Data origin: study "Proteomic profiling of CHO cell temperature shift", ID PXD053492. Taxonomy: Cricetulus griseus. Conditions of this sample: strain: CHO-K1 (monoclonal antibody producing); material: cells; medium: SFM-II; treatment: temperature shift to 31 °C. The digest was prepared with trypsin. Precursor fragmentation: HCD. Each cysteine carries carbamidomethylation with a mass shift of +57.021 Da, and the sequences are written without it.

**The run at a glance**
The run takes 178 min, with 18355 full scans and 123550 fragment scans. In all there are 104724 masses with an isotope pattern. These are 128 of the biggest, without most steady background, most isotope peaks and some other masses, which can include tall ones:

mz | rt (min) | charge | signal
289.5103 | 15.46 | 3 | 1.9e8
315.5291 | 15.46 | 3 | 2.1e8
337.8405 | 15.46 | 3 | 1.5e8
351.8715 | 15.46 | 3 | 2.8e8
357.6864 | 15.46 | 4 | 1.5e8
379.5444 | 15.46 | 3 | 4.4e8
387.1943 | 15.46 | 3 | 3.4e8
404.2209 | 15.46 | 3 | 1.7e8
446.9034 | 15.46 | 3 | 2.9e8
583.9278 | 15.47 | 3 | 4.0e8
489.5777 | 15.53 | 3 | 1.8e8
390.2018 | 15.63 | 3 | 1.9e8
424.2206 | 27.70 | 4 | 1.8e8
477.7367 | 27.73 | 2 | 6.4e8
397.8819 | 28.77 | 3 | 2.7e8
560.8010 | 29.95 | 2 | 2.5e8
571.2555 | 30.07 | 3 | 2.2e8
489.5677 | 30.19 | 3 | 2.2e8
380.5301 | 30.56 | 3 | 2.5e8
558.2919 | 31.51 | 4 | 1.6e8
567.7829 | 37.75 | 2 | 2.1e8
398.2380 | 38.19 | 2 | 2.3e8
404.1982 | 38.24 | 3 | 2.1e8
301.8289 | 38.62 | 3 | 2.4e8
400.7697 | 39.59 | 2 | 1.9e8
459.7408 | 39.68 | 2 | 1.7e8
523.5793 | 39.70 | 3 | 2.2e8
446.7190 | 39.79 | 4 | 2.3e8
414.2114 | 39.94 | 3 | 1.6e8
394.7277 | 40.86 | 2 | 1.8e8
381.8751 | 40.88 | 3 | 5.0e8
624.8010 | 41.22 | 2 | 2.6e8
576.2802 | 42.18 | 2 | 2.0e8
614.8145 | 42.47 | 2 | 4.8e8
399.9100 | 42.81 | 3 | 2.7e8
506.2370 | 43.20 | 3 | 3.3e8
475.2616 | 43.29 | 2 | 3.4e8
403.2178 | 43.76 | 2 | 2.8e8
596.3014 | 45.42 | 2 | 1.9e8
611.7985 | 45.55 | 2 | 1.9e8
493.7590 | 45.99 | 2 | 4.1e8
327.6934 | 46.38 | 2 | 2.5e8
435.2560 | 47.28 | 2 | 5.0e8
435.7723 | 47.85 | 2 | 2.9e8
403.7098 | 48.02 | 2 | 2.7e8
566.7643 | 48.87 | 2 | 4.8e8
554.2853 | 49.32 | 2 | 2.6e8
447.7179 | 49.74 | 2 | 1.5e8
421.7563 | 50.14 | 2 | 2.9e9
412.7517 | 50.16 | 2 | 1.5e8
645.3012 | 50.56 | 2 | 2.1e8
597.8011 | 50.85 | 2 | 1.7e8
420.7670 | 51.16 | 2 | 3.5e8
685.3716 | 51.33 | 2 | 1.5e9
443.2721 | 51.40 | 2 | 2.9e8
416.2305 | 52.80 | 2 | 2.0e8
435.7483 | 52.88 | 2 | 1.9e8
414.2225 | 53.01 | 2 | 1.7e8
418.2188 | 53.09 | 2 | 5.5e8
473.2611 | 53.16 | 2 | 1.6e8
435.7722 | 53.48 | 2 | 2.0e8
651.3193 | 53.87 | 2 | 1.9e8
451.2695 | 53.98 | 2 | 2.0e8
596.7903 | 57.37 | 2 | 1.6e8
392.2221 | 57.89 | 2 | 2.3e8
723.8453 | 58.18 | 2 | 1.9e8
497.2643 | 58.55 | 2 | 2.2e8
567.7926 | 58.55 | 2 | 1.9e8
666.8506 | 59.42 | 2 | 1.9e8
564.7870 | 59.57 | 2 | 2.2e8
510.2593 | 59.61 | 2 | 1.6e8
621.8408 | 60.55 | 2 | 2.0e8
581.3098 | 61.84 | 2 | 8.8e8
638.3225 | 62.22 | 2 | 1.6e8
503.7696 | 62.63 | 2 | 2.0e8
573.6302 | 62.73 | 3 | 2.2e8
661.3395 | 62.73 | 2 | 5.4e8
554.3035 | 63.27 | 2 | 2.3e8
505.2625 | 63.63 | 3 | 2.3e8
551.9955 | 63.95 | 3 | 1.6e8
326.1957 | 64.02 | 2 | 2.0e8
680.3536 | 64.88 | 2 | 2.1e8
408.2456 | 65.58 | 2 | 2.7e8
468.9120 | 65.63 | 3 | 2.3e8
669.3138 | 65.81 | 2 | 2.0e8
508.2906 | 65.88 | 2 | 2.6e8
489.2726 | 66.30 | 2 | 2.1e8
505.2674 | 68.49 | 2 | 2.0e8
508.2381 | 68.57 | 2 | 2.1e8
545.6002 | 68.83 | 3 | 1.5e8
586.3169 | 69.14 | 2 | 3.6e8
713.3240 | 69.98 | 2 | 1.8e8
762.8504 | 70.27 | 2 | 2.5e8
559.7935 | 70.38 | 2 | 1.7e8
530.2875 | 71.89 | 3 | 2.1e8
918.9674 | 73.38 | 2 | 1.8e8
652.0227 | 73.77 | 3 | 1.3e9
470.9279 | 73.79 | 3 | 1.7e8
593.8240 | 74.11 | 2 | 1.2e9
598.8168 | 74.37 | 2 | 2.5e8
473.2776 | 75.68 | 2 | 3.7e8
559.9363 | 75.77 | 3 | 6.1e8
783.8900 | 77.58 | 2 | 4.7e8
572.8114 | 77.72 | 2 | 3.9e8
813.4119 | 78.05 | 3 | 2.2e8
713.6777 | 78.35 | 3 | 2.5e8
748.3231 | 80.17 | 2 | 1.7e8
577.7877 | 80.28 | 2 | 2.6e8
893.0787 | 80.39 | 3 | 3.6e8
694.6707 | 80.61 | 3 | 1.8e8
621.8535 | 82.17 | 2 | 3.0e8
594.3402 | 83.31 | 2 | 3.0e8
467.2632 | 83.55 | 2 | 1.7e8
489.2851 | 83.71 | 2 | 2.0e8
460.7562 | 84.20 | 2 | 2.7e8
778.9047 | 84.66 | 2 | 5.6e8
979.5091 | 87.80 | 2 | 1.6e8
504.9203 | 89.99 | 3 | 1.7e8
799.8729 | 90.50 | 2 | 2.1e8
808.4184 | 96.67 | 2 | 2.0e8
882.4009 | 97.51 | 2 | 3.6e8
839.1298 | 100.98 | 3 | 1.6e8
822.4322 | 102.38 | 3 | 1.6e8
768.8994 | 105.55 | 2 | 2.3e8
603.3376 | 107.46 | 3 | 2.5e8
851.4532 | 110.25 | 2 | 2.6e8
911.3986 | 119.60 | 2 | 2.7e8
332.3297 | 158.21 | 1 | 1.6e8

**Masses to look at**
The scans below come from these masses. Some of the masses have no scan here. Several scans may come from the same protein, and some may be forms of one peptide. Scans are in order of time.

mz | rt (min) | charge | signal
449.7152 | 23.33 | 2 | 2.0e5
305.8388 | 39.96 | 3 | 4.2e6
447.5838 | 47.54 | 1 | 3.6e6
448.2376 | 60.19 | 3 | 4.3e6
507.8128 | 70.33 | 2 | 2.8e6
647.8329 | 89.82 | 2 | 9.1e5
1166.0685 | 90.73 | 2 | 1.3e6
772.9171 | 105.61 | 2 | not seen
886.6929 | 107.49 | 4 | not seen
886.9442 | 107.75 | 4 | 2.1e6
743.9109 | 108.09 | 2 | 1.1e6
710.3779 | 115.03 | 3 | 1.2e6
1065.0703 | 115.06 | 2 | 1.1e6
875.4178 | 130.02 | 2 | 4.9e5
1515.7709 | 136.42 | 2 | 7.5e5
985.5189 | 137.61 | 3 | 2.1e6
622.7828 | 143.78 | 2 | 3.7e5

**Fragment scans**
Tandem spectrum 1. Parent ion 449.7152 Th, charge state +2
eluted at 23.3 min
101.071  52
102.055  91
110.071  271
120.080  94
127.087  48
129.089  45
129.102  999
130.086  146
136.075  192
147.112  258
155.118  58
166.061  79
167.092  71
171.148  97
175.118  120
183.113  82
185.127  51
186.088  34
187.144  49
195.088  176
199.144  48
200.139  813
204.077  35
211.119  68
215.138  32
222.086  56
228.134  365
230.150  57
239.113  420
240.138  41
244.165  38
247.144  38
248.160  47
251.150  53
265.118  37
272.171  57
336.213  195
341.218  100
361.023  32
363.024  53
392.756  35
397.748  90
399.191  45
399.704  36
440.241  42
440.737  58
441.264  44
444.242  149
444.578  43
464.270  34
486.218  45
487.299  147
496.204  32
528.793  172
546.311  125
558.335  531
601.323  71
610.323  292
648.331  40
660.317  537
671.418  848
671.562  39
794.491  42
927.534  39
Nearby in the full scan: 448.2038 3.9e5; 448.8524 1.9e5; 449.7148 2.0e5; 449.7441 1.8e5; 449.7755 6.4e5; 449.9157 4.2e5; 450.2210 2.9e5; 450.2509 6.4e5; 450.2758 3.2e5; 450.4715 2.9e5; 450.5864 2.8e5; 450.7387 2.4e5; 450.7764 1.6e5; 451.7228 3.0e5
Rank 1: THPDDSVK
P(correct): 35%
Not ruled out: something unlisted 65%
From: 26S proteasome non-ATPase regulatory subunit 5 (Psmd5, A0A8C2LA61), if the peptide is right
What each peak is: 110.071 -> immonium H; 129.102 -> y(1)-H2O; 130.086 -> y(1)-NH3; 147.112 -> y(1); 211.119 -> a(2); 239.113 -> b(2); 399.191 -> y(7)++; 660.317 -> y(6)

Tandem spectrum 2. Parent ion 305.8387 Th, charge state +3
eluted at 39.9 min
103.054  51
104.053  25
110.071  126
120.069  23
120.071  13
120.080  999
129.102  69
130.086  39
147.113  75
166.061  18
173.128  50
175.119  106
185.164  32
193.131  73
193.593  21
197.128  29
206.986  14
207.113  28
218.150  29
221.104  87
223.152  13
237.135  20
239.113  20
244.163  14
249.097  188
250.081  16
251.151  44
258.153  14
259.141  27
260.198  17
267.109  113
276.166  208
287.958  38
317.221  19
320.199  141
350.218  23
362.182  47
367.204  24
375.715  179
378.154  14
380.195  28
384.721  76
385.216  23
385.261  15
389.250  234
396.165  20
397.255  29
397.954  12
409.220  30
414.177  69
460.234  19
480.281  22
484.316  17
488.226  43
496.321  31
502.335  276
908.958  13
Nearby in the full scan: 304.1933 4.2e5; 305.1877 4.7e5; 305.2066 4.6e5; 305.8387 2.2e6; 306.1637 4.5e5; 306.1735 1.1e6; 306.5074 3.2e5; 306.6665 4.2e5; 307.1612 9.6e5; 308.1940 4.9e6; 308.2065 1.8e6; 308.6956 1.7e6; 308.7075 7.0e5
Rank 1: FEHLLTR
P(correct): 99%
From: 26S proteasome non-ATPase regulatory subunit 5 (Psmd5, A0A8C2LA61)
What each peak is: 110.071 -> immonium H; 120.080 -> immonium F; 175.119 -> y(1); 239.113 -> int(EH-CO); 249.097 -> int(EH-H2O); 251.151 -> int(HL); 258.153 -> y(2)-H2O; 259.141 -> y(2)-NH3; 267.109 -> int(EH); 276.166 -> y(2); 320.199 -> y(5)++; 362.182 -> int(EHL-H2O); 375.715 -> y(6)-H2O++; 380.195 -> int(EHL); 384.721 -> y(6)++; 389.250 -> y(3); 396.165 -> b(3)-H2O; 414.177 -> b(3); 502.335 -> y(4)

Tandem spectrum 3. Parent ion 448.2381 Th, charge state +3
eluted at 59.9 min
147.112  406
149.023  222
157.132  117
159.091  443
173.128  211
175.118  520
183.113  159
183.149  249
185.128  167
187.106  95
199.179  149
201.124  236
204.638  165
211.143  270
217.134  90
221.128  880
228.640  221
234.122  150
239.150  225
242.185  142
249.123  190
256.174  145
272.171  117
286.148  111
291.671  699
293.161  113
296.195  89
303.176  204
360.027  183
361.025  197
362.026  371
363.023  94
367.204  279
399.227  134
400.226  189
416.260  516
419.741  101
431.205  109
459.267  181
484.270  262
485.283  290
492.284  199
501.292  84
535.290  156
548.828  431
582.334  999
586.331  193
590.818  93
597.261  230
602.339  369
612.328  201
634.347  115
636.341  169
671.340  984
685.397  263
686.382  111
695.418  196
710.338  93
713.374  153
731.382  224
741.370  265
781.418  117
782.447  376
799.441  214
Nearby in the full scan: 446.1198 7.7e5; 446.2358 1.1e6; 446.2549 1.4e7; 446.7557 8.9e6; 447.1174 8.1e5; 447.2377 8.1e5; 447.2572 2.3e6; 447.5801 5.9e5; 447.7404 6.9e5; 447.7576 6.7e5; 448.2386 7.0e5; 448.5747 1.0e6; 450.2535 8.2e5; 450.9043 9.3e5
Rank 1: VRPMQEWLQR
P(correct): 99%
From: Acylphosphatase (A0A8C2QMP2)
What each peak is: 159.091 -> immonium W; 175.118 -> y(1); 234.122 -> b(4)-NH3++; 239.150 -> b(2)-NH3; 256.174 -> b(2); 286.148 -> y(2)-NH3; 293.161 -> y(4)-NH3++; 303.176 -> y(2); 416.260 -> y(3); 484.270 -> b(4); 602.339 -> y(4); 612.328 -> b(5); 713.374 -> y(5)-H2O; 731.382 -> y(5); 741.370 -> b(6)

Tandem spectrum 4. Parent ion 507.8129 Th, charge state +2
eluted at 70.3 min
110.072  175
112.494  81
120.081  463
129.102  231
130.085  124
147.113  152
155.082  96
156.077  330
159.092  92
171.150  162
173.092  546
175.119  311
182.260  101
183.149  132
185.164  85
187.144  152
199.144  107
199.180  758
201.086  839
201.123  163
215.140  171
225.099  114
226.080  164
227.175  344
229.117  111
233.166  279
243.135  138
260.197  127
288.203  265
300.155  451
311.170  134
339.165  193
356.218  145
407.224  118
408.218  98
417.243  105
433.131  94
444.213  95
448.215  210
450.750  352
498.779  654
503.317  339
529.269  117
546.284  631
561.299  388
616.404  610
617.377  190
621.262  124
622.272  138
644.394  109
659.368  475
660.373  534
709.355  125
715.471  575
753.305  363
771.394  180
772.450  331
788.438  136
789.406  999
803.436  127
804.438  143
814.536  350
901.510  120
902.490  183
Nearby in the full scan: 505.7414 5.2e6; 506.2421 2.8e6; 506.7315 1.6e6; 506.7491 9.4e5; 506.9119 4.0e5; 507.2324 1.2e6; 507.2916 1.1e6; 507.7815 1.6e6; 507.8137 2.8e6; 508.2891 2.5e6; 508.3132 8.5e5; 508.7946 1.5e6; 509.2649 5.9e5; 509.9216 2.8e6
Rank 1: AEVVLGSVIK
P(correct): 99%
From: Voltage-gated potassium channel subunit beta-2 (Kcnab2, A0A8C2LH58)
What each peak is: 129.102 -> y(1)-H2O; 130.085 -> y(1)-NH3; 147.113 -> y(1); 173.092 -> a(2); 201.086 -> b(2); 260.197 -> y(2); 300.155 -> b(3); 503.317 -> y(5); 616.404 -> y(6); 715.471 -> y(7); 814.536 -> y(8)
Probably co-isolated: LLEVLSGER (2+), giving 175.119 -> y(1); 227.175 -> b(2); 356.218 -> b(3); 448.215 -> y(4); 561.299 -> y(5); 789.406 -> y(7); 902.490 -> y(8)

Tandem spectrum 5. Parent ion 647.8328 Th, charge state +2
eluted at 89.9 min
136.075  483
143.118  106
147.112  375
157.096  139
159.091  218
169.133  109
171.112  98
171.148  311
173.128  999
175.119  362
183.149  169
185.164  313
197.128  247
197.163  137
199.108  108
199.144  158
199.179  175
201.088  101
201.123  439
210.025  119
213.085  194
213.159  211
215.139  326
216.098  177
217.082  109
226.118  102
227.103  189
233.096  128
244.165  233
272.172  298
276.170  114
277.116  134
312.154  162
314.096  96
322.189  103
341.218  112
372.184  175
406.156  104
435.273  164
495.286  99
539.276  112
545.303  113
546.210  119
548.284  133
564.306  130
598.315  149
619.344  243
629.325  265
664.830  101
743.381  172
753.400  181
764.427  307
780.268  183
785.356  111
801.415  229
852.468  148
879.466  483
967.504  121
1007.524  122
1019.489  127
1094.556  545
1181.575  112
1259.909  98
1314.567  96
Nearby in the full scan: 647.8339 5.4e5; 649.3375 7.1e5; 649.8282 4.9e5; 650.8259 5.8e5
Rank 1: SLSQDSLELFR
P(correct): 99%
From: 26S proteasome non-ATPase regulatory subunit 5 (Psmd5, A0A8C2LA61)
What each peak is: 173.128 -> a(2); 175.119 -> y(1); 201.123 -> b(2); 322.189 -> y(2); 435.273 -> y(3); 564.306 -> y(4); 764.427 -> y(6); 879.466 -> y(7); 1007.524 -> y(8); 1094.556 -> y(9)

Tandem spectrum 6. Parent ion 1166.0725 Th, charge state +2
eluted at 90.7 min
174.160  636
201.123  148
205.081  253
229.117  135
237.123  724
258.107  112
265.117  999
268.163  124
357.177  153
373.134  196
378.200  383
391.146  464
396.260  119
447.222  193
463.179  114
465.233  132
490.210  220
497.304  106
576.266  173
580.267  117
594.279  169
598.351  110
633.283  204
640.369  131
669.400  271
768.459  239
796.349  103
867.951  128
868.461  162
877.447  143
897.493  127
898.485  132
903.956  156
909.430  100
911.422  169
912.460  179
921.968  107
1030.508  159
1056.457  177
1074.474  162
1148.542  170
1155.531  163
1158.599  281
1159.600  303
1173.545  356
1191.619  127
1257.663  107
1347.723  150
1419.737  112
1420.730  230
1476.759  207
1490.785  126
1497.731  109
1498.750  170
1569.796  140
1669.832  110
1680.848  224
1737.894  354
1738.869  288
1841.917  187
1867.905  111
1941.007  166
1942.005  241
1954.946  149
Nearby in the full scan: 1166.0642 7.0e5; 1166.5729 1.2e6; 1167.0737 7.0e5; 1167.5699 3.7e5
Rank 1: TYLSEGPYYVKPVATTAVEGAD
P(correct): 99%
From: 26S proteasome non-ATPase regulatory subunit 5 (Psmd5, A0A8C2LA61)
What each peak is: 201.123 -> int(LS); 205.081 -> y(2); 229.117 -> int(VE); 237.123 -> a(2); 258.107 -> int(EGA); 265.117 -> b(2); 268.163 -> int(PVA); 357.177 -> int(AVEG); 373.134 -> y(4)-H2O; 378.200 -> b(3); 391.146 -> y(4); 396.260 -> int(KPVA); 447.222 -> b(4)-H2O; 465.233 -> b(4); 490.210 -> y(5); 576.266 -> b(5)-H2O; 594.279 -> b(5); 633.283 -> b(6)-H2O; 877.447 -> b(16)-NH3++; 911.422 -> b(8); 912.460 -> b(17)-H2O++; 1030.508 -> y(11); 1056.457 -> b(9)-H2O; 1074.474 -> b(9); 1155.531 -> b(10)-H2O; 1158.599 -> y(12); 1159.600 -> y(12) iso1; 1173.545 -> b(10); 1257.663 -> y(13); 1420.730 -> y(14); 1669.832 -> b(15); 1680.848 -> y(16); 1737.894 -> y(17); 1841.917 -> b(17); 1941.007 -> b(18); 1942.005 -> b(18) iso1

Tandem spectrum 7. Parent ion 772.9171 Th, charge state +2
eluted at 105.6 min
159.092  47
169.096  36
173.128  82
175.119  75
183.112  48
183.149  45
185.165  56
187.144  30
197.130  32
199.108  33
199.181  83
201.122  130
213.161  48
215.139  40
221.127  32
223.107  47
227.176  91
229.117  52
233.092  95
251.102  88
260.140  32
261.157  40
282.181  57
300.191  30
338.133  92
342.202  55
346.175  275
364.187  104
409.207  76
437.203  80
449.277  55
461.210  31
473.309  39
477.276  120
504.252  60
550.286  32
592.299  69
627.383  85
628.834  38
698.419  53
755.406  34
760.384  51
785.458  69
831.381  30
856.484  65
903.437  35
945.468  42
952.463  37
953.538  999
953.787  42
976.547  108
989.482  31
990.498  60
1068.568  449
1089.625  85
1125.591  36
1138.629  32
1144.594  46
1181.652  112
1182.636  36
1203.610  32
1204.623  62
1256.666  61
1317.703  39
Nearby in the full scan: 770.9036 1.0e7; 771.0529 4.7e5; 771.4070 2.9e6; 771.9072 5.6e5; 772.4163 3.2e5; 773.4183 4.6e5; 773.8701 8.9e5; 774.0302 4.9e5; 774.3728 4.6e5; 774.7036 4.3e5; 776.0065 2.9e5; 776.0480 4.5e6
Rank 1: YSLIDPASAPELLR
P(correct): 99%
From: CAP-GLY domain containing linker protein 2 (Clip2, A0A8C2M1F0)
What each peak is: 169.096 -> int(PA); 173.128 -> int(SL-CO); 175.119 -> y(1); 183.112 -> int(SL-H2O); 199.181 -> int(LI-CO); 201.122 -> int(SL); 223.107 -> a(2); 227.176 -> int(LI); 229.117 -> int(ID); 233.092 -> b(2)-H2O; 251.102 -> b(2); 342.202 -> int(LID); 346.175 -> b(3)-H2O; 364.187 -> b(3); 449.277 -> a(4); 477.276 -> b(4); 592.299 -> b(5); 627.383 -> y(5); 698.419 -> y(6); 760.384 -> b(7); 785.458 -> y(7); 856.484 -> y(8); 953.538 -> y(9); 1068.568 -> y(10); 1181.652 -> y(11)

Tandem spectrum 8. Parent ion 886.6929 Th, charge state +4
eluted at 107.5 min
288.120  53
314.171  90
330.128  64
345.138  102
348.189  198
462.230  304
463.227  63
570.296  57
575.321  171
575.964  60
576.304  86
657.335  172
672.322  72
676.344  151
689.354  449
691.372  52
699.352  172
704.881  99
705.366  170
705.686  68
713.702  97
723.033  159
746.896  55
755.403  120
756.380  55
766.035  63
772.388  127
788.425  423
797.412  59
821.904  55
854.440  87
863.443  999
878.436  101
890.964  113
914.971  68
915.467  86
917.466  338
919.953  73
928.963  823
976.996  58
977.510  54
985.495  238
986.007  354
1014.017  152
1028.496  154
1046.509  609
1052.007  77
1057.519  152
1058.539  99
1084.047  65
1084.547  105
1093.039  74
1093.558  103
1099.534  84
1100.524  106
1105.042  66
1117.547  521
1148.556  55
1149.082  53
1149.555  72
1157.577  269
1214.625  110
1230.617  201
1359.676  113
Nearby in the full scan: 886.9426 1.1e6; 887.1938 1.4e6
Rank 1: TIGTKPVAHIDQFTTDMLGSAELAEEVNLNGSGK
P(correct): 99%
From: T-complex protein 1 subunit delta (Cct4, A0A8C2MDL6)
What each peak is: 288.120 -> int(SAE); 314.171 -> int(AEL); 330.128 -> int(AEE); 345.138 -> int(GSAE); 348.189 -> y(4); 462.230 -> y(5); 575.321 -> y(6); 575.964 -> b(16)+++; 657.335 -> b(18)+++; 672.322 -> y(7)-NH3; 676.344 -> b(19)+++; 689.354 -> y(7); 704.881 -> b(13)++; 705.366 -> b(20)+++; 746.896 -> b(14)-NH3++; 755.403 -> b(14)++; 788.425 -> y(8); 797.412 -> b(15)-NH3++; 854.440 -> b(16)-H2O++; 863.443 -> b(16)++; 917.466 -> y(9); 919.953 -> b(17)-H2O++; 928.963 -> b(17)++; 976.996 -> b(18)-NH3++; 985.495 -> b(18)++; 1014.017 -> b(19)++; 1028.496 -> y(10)-H2O; 1046.509 -> y(10); 1057.519 -> b(20)++; 1084.047 -> b(21)-H2O++; 1084.547 -> b(21)-NH3++; 1093.039 -> b(21)++; 1099.534 -> y(11)-H2O; 1100.524 -> y(11)-NH3; 1117.547 -> y(11); 1148.556 -> b(22)-H2O++; 1157.577 -> b(22)++; 1230.617 -> y(12); 1359.676 -> y(13)

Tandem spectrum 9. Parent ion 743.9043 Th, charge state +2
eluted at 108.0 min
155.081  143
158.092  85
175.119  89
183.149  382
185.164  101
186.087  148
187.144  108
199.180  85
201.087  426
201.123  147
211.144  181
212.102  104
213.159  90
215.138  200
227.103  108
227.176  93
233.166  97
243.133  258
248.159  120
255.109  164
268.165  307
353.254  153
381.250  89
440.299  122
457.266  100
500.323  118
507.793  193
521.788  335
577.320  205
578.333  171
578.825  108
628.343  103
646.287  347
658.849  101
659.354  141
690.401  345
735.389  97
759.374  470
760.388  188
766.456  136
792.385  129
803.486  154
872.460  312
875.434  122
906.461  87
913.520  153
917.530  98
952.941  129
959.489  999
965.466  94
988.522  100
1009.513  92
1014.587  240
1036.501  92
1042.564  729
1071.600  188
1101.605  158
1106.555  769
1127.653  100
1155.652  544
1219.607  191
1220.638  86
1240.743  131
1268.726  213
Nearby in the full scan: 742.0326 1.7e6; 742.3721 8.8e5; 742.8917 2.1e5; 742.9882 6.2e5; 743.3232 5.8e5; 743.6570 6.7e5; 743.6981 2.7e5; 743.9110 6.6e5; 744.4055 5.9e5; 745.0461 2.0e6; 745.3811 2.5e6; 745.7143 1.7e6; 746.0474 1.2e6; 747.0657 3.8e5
Rank 1: LGPLFSLLNENNR
P(correct): 99%
From: 26S proteasome non-ATPase regulatory subunit 5 (Psmd5, A0A8C2LA61)
What each peak is: 158.092 -> y(1)-NH3; 175.119 -> y(1); 268.165 -> b(3); 353.254 -> a(4); 381.250 -> b(4); 646.287 -> y(5); 658.849 -> y(11)++; 659.354 -> y(11)++ iso1; 735.389 -> prec-NH3++; 759.374 -> y(6); 872.460 -> y(7); 959.489 -> y(8); 1106.555 -> y(9)

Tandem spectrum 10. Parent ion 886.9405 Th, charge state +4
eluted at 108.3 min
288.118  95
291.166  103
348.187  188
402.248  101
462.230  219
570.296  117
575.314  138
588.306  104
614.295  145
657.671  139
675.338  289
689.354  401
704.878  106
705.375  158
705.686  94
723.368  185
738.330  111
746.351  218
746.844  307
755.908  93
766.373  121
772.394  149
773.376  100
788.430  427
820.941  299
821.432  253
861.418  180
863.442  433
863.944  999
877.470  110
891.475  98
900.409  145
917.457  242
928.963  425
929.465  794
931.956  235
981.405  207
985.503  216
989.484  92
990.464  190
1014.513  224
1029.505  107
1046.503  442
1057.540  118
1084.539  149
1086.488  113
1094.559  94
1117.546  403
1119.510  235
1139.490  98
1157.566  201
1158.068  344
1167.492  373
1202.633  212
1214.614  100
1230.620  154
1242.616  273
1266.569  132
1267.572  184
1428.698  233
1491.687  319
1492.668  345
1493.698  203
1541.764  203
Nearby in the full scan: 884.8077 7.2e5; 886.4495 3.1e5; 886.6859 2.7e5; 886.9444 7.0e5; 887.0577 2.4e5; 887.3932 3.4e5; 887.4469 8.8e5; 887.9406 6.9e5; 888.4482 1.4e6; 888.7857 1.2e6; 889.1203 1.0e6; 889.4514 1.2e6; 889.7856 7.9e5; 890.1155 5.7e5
Rank 1: TIGTKPVAHIDQFTTDMLGSAELAEEVNLNGSGK with an M+1 precursor
P(correct): 45%
Not ruled out: TIGTKPVAHIDQ[Deamidated]FTTDMLGSAELAEEVNLNGSGK 25%; something unlisted 30%
From: T-complex protein 1 subunit delta (Cct4, A0A8C2MDL6), if the peptide is right
What each peak is for the first candidate: 288.118 -> int(SAE); 291.166 -> y(3); 348.187 -> y(4); 462.230 -> y(5); 575.314 -> y(6); 689.354 -> y(7); 704.878 -> b(13)++; 705.375 -> b(13)++ iso1; 788.430 -> y(8); 863.442 -> b(16)++; 863.944 -> b(16)++ iso1; 917.457 -> y(9); 928.963 -> b(17)++; 929.465 -> b(17)++ iso1; 985.503 -> b(18)++; 1046.503 -> y(10); 1057.540 -> b(20)++; 1084.539 -> b(21)-NH3++; 1117.546 -> y(11); 1157.566 -> b(22)++; 1158.068 -> b(22)++ iso1; 1230.620 -> y(12); 1541.764 -> b(29)++

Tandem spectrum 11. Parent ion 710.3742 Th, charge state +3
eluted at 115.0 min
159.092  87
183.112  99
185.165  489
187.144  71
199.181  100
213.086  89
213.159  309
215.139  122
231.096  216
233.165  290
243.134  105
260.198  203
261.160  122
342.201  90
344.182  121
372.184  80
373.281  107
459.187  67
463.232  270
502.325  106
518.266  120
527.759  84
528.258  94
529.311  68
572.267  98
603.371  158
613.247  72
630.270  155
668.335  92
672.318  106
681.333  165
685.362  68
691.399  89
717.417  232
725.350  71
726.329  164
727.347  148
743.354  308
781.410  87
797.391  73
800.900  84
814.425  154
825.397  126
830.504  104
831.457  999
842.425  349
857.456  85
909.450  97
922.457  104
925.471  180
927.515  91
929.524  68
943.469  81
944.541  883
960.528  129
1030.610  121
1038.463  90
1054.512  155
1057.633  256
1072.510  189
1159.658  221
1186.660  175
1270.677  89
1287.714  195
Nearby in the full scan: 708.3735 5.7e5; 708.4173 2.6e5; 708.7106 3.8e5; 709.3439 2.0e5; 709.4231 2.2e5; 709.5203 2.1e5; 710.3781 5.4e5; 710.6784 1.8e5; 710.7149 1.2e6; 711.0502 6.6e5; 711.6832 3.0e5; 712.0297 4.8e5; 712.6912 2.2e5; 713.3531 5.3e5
Rank 1: IVENSEAVTEILNNTELLK
P(correct): 90%
From: 26S proteasome non-ATPase regulatory subunit 5 (Psmd5, A0A8C2LA61)
What each peak is: 185.165 -> a(2); 187.144 -> y(3)++; 213.086 -> int(TE-H2O); 213.159 -> b(2); 215.139 -> int(EI-CO); 231.096 -> int(TE); 243.134 -> int(EI); 260.198 -> y(2); 342.201 -> b(3); 344.182 -> int(TEI); 373.281 -> y(3); 459.187 -> int(NNTE); 502.325 -> y(4); 529.311 -> y(9)++; 603.371 -> y(5); 672.318 -> b(6); 717.417 -> y(6); 725.350 -> b(7)-H2O; 726.329 -> b(7)-NH3; 743.354 -> b(7); 814.425 -> y(7)-NH3; 825.397 -> b(8)-NH3; 831.457 -> y(7); 842.425 -> b(8); 925.471 -> b(9)-H2O; 927.515 -> y(8)-NH3; 943.469 -> b(9); 944.541 -> y(8); 1054.512 -> b(10)-H2O; 1057.633 -> y(9); 1072.510 -> b(10); 1186.660 -> y(10); 1270.677 -> y(11)-NH3; 1287.714 -> y(11)

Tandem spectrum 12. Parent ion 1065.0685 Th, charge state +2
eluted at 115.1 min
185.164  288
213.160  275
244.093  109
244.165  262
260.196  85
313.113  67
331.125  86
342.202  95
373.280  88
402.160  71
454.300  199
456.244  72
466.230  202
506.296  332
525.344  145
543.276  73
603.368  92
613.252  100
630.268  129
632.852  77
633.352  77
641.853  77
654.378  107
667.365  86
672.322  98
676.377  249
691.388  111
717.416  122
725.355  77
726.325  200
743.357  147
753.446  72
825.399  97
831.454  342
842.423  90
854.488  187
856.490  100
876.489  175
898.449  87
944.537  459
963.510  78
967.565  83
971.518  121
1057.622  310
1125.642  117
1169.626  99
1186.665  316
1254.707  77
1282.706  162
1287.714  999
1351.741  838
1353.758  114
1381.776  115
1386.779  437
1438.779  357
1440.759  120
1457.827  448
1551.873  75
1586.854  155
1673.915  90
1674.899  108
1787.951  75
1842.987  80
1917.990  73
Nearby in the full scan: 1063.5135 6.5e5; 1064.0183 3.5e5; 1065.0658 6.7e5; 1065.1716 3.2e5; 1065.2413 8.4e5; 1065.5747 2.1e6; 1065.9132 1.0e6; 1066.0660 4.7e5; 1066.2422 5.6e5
The same neutral mass as scan 11, at another charge and at about the same time. Recurring here: that scan's y(3), y(5), y(6), y(7), y(8), y(9), y(10) and y(11).
Rank 1: IVENSEAVTEILNNTELLK
P(correct): 99%
From: 26S proteasome non-ATPase regulatory subunit 5 (Psmd5, A0A8C2LA61)
What each peak is: 185.164 -> a(2); 213.160 -> b(2); 244.093 -> int(EN); 260.196 -> y(2); 313.113 -> int(ENS-H2O); 331.125 -> int(ENS); 342.202 -> b(3); 373.280 -> y(3); 402.160 -> int(NSEA); 456.244 -> b(4); 543.276 -> b(5); 603.368 -> y(5); 672.322 -> b(6); 717.416 -> y(6); 726.325 -> b(7)-NH3; 743.357 -> b(7); 825.399 -> b(8)-NH3; 831.454 -> y(7); 842.423 -> b(8); 944.537 -> y(8); 1057.622 -> y(9); 1186.665 -> y(10); 1287.714 -> y(11); 1386.779 -> y(12); 1457.827 -> y(13); 1586.854 -> y(14); 1787.951 -> y(16)
Probably co-isolated: KYTLPPGVDPTLVSSSLSPEGTLTVEAPLPK (3+), giving 244.165 -> y(2); 454.300 -> y(4); 506.296 -> b(4); 654.378 -> y(6); 753.446 -> y(7); 856.490 -> b(8); 971.518 -> b(9); 1125.642 -> y(11); 1282.706 -> b(12); 1351.741 -> y(13); 1381.776 -> b(13); 1438.779 -> y(14); 1842.987 -> b(18)

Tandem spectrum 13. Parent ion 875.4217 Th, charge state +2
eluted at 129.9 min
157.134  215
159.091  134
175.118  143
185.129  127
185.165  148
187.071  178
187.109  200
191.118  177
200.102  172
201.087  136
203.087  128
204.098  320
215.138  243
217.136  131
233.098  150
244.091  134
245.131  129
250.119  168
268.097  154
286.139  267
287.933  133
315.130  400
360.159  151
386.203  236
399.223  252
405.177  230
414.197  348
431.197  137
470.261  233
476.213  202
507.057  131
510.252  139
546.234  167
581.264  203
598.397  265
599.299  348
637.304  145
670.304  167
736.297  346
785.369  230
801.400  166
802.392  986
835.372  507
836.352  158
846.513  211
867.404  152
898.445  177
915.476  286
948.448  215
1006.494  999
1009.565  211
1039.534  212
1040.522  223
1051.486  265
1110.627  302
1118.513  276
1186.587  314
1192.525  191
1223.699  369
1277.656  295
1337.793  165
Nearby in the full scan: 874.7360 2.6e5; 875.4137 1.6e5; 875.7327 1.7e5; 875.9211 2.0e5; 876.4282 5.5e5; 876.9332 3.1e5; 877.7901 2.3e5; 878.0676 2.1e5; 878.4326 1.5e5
Rank 1: AFADAMEVIPSTLAENA
P(correct): 90%
From: T-complex protein 1 subunit delta (Cct4, A0A8C2MDL6)
What each peak is: 187.071 -> y(2)-NH3; 191.118 -> a(2); 204.098 -> y(2); 286.139 -> int(PST); 315.130 -> y(3)-H2O; 360.159 -> int(MEV); 399.223 -> int(IPST); 405.177 -> b(4); 431.197 -> int(AMEV); 470.261 -> int(PSTLA); 476.213 -> b(5); 599.299 -> int(PSTLAE); 736.297 -> b(7); 785.369 -> y(8)-NH3; 802.392 -> y(8); 898.445 -> y(9)-NH3; 915.476 -> y(9); 948.448 -> b(9)

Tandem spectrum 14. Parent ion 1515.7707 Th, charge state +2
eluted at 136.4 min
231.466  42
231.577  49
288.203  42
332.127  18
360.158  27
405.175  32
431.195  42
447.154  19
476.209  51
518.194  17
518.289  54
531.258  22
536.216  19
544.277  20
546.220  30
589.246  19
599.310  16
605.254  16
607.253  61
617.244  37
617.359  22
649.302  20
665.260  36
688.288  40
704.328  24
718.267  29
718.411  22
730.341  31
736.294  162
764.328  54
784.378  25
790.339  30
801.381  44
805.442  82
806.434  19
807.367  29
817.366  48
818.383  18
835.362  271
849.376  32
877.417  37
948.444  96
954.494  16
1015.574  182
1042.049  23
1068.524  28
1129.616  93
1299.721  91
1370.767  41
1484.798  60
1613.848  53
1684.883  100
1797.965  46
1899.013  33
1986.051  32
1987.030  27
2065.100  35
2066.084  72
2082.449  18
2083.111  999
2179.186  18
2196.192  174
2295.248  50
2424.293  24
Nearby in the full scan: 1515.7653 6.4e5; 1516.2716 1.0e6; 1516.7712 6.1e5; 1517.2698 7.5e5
Against scan 13, this peptide measures about 1280.70 Da heavier. The peaks in common include scan 13's b(4), b(5), b(7) and b(9). Shifted by that mass: that scan's y(2) to 1484.798 (y(14) here), y(8) to 2083.111 (y(20) here), y(9) to 2196.192 (y(21) here).
Rank 1: AFADAMEVIPSTLAENAGLNPISTVTELR
P(correct): 99%
From: T-complex protein 1 subunit delta (Cct4, A0A8C2MDL6)
What each peak is: 288.203 -> y(2); 332.127 -> int(AME); 360.158 -> int(MEV); 405.175 -> b(4); 431.195 -> int(AMEV); 447.154 -> int(DAME); 476.209 -> b(5); 518.289 -> y(4); 589.246 -> b(6)-H2O; 607.253 -> b(6); 617.359 -> y(5); 718.411 -> y(6); 736.294 -> b(7); 805.442 -> y(7); 807.367 -> a(8); 835.362 -> b(8); 948.444 -> b(9); 1015.574 -> y(9); 1042.049 -> y(20)++; 1129.616 -> y(10); 1299.721 -> y(12); 1370.767 -> y(13); 1484.798 -> y(14); 1613.848 -> y(15); 1684.883 -> y(16); 1797.965 -> y(17); 1899.013 -> y(18); 1986.051 -> y(19); 2065.100 -> y(20)-H2O; 2066.084 -> y(20)-NH3; 2083.111 -> y(20); 2196.192 -> y(21); 2295.248 -> y(22); 2424.293 -> y(23)

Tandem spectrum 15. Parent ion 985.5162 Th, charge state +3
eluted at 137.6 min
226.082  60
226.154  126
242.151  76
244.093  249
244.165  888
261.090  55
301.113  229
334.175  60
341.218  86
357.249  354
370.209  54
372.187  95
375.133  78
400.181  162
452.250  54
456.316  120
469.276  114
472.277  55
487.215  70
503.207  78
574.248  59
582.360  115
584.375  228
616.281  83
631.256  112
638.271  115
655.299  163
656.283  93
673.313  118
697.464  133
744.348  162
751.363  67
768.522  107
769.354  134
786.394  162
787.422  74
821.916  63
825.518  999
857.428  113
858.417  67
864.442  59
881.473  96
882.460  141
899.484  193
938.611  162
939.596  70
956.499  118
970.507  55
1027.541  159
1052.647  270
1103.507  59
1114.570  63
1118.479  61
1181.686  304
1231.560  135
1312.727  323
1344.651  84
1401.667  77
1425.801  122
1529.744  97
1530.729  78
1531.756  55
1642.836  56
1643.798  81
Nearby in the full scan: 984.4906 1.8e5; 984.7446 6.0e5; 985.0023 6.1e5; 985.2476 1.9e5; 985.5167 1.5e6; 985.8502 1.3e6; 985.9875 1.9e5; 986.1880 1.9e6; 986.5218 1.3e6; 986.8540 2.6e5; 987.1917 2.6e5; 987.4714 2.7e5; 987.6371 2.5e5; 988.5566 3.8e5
Rank 1: NEGVSSVLLGASSAEQLMENIGAIQVLPK
P(correct): 99%
From: Voltage-gated potassium channel subunit beta-2 (Kcnab2, A0A8C2LH58)
What each peak is: 226.082 -> b(2)-H2O; 226.154 -> y(2)-H2O; 242.151 -> int(QL); 244.093 -> b(2); 244.165 -> y(2); 261.090 -> int(ME); 301.113 -> b(3); 341.218 -> int(IQV); 357.249 -> y(3); 370.209 -> int(GAIQ); 372.187 -> a(4); 375.133 -> int(MEN); 400.181 -> b(4); 456.316 -> y(4); 487.215 -> b(5); 574.248 -> b(6); 584.375 -> y(5); 655.299 -> b(7)-H2O; 656.283 -> b(7)-NH3; 673.313 -> b(7); 697.464 -> y(6); 786.394 -> b(8); 825.518 -> y(8); 881.473 -> b(9)-H2O; 882.460 -> b(9)-NH3; 899.484 -> b(9); 938.611 -> y(9); 956.499 -> b(10); 1027.541 -> b(11); 1052.647 -> y(10); 1114.570 -> b(12); 1181.686 -> y(11); 1312.727 -> y(12); 1401.667 -> b(15); 1425.801 -> y(13); 1529.744 -> b(16); 1642.836 -> b(17)

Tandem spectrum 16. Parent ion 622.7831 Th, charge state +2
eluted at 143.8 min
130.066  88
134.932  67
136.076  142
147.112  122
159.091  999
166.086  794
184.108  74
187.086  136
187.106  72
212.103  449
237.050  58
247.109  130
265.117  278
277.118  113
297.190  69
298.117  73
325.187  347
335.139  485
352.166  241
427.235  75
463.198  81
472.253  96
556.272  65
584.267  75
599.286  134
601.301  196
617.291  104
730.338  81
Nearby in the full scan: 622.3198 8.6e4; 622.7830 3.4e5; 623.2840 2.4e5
Rank 1: no peptide assigned

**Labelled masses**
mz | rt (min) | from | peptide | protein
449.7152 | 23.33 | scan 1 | THPDDSVK (only a guess) | Psmd5, if the peptide is right
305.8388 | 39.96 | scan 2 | FEHLLTR | Psmd5
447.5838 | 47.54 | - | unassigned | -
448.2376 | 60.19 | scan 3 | VRPMQEWLQR | Acylphosphatase (A0A8C2QMP2)
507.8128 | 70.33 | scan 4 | AEVVLGSVIK | Kcnab2
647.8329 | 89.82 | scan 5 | SLSQDSLELFR | Psmd5
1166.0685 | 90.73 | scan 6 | TYLSEGPYYVKPVATTAVEGAD | Psmd5
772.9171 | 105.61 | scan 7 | YSLIDPASAPELLR | Clip2
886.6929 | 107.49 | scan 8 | TIGTKPVAHIDQFTTDMLGSAELAEEVNLNGSGK | Cct4
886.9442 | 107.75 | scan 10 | TIGTKPVAHIDQFTTDMLGSAELAEEVNLNGSGK with an M+1 precursor (only a guess) | Cct4, if the peptide is right
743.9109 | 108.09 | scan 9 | LGPLFSLLNENNR | Psmd5
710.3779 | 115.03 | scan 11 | IVENSEAVTEILNNTELLK | Psmd5
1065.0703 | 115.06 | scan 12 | IVENSEAVTEILNNTELLK | Psmd5
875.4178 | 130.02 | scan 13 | AFADAMEVIPSTLAENA | Cct4
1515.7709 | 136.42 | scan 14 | AFADAMEVIPSTLAENAGLNPISTVTELR | Cct4
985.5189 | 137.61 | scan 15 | NEGVSSVLLGASSAEQLMENIGAIQVLPK | Kcnab2
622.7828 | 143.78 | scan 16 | unassigned | -

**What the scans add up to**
- Scans 2, 5, 6, 9, 11 and 12: 5 peptides of 26S proteasome non-ATPase regulatory subunit 5 (Psmd5, A0A8C2LA61). These scans cover residues 46-58, 110-128, 339-345, 390-400 and 483-504 of its 504 residues. Scan 1 may belong here too.
- Scans 4 and 15: 2 peptides of Voltage-gated potassium channel subunit beta-2 (Kcnab2, A0A8C2LH58). These scans cover residues 81-90 and 300-328 of its 353 residues.
- Scans 8, 13 and 14: 3 peptides of T-complex protein 1 subunit delta (Cct4, A0A8C2MDL6). These scans cover residues 339-372 and 453-481 of its 539 residues. Scan 10 may belong here too.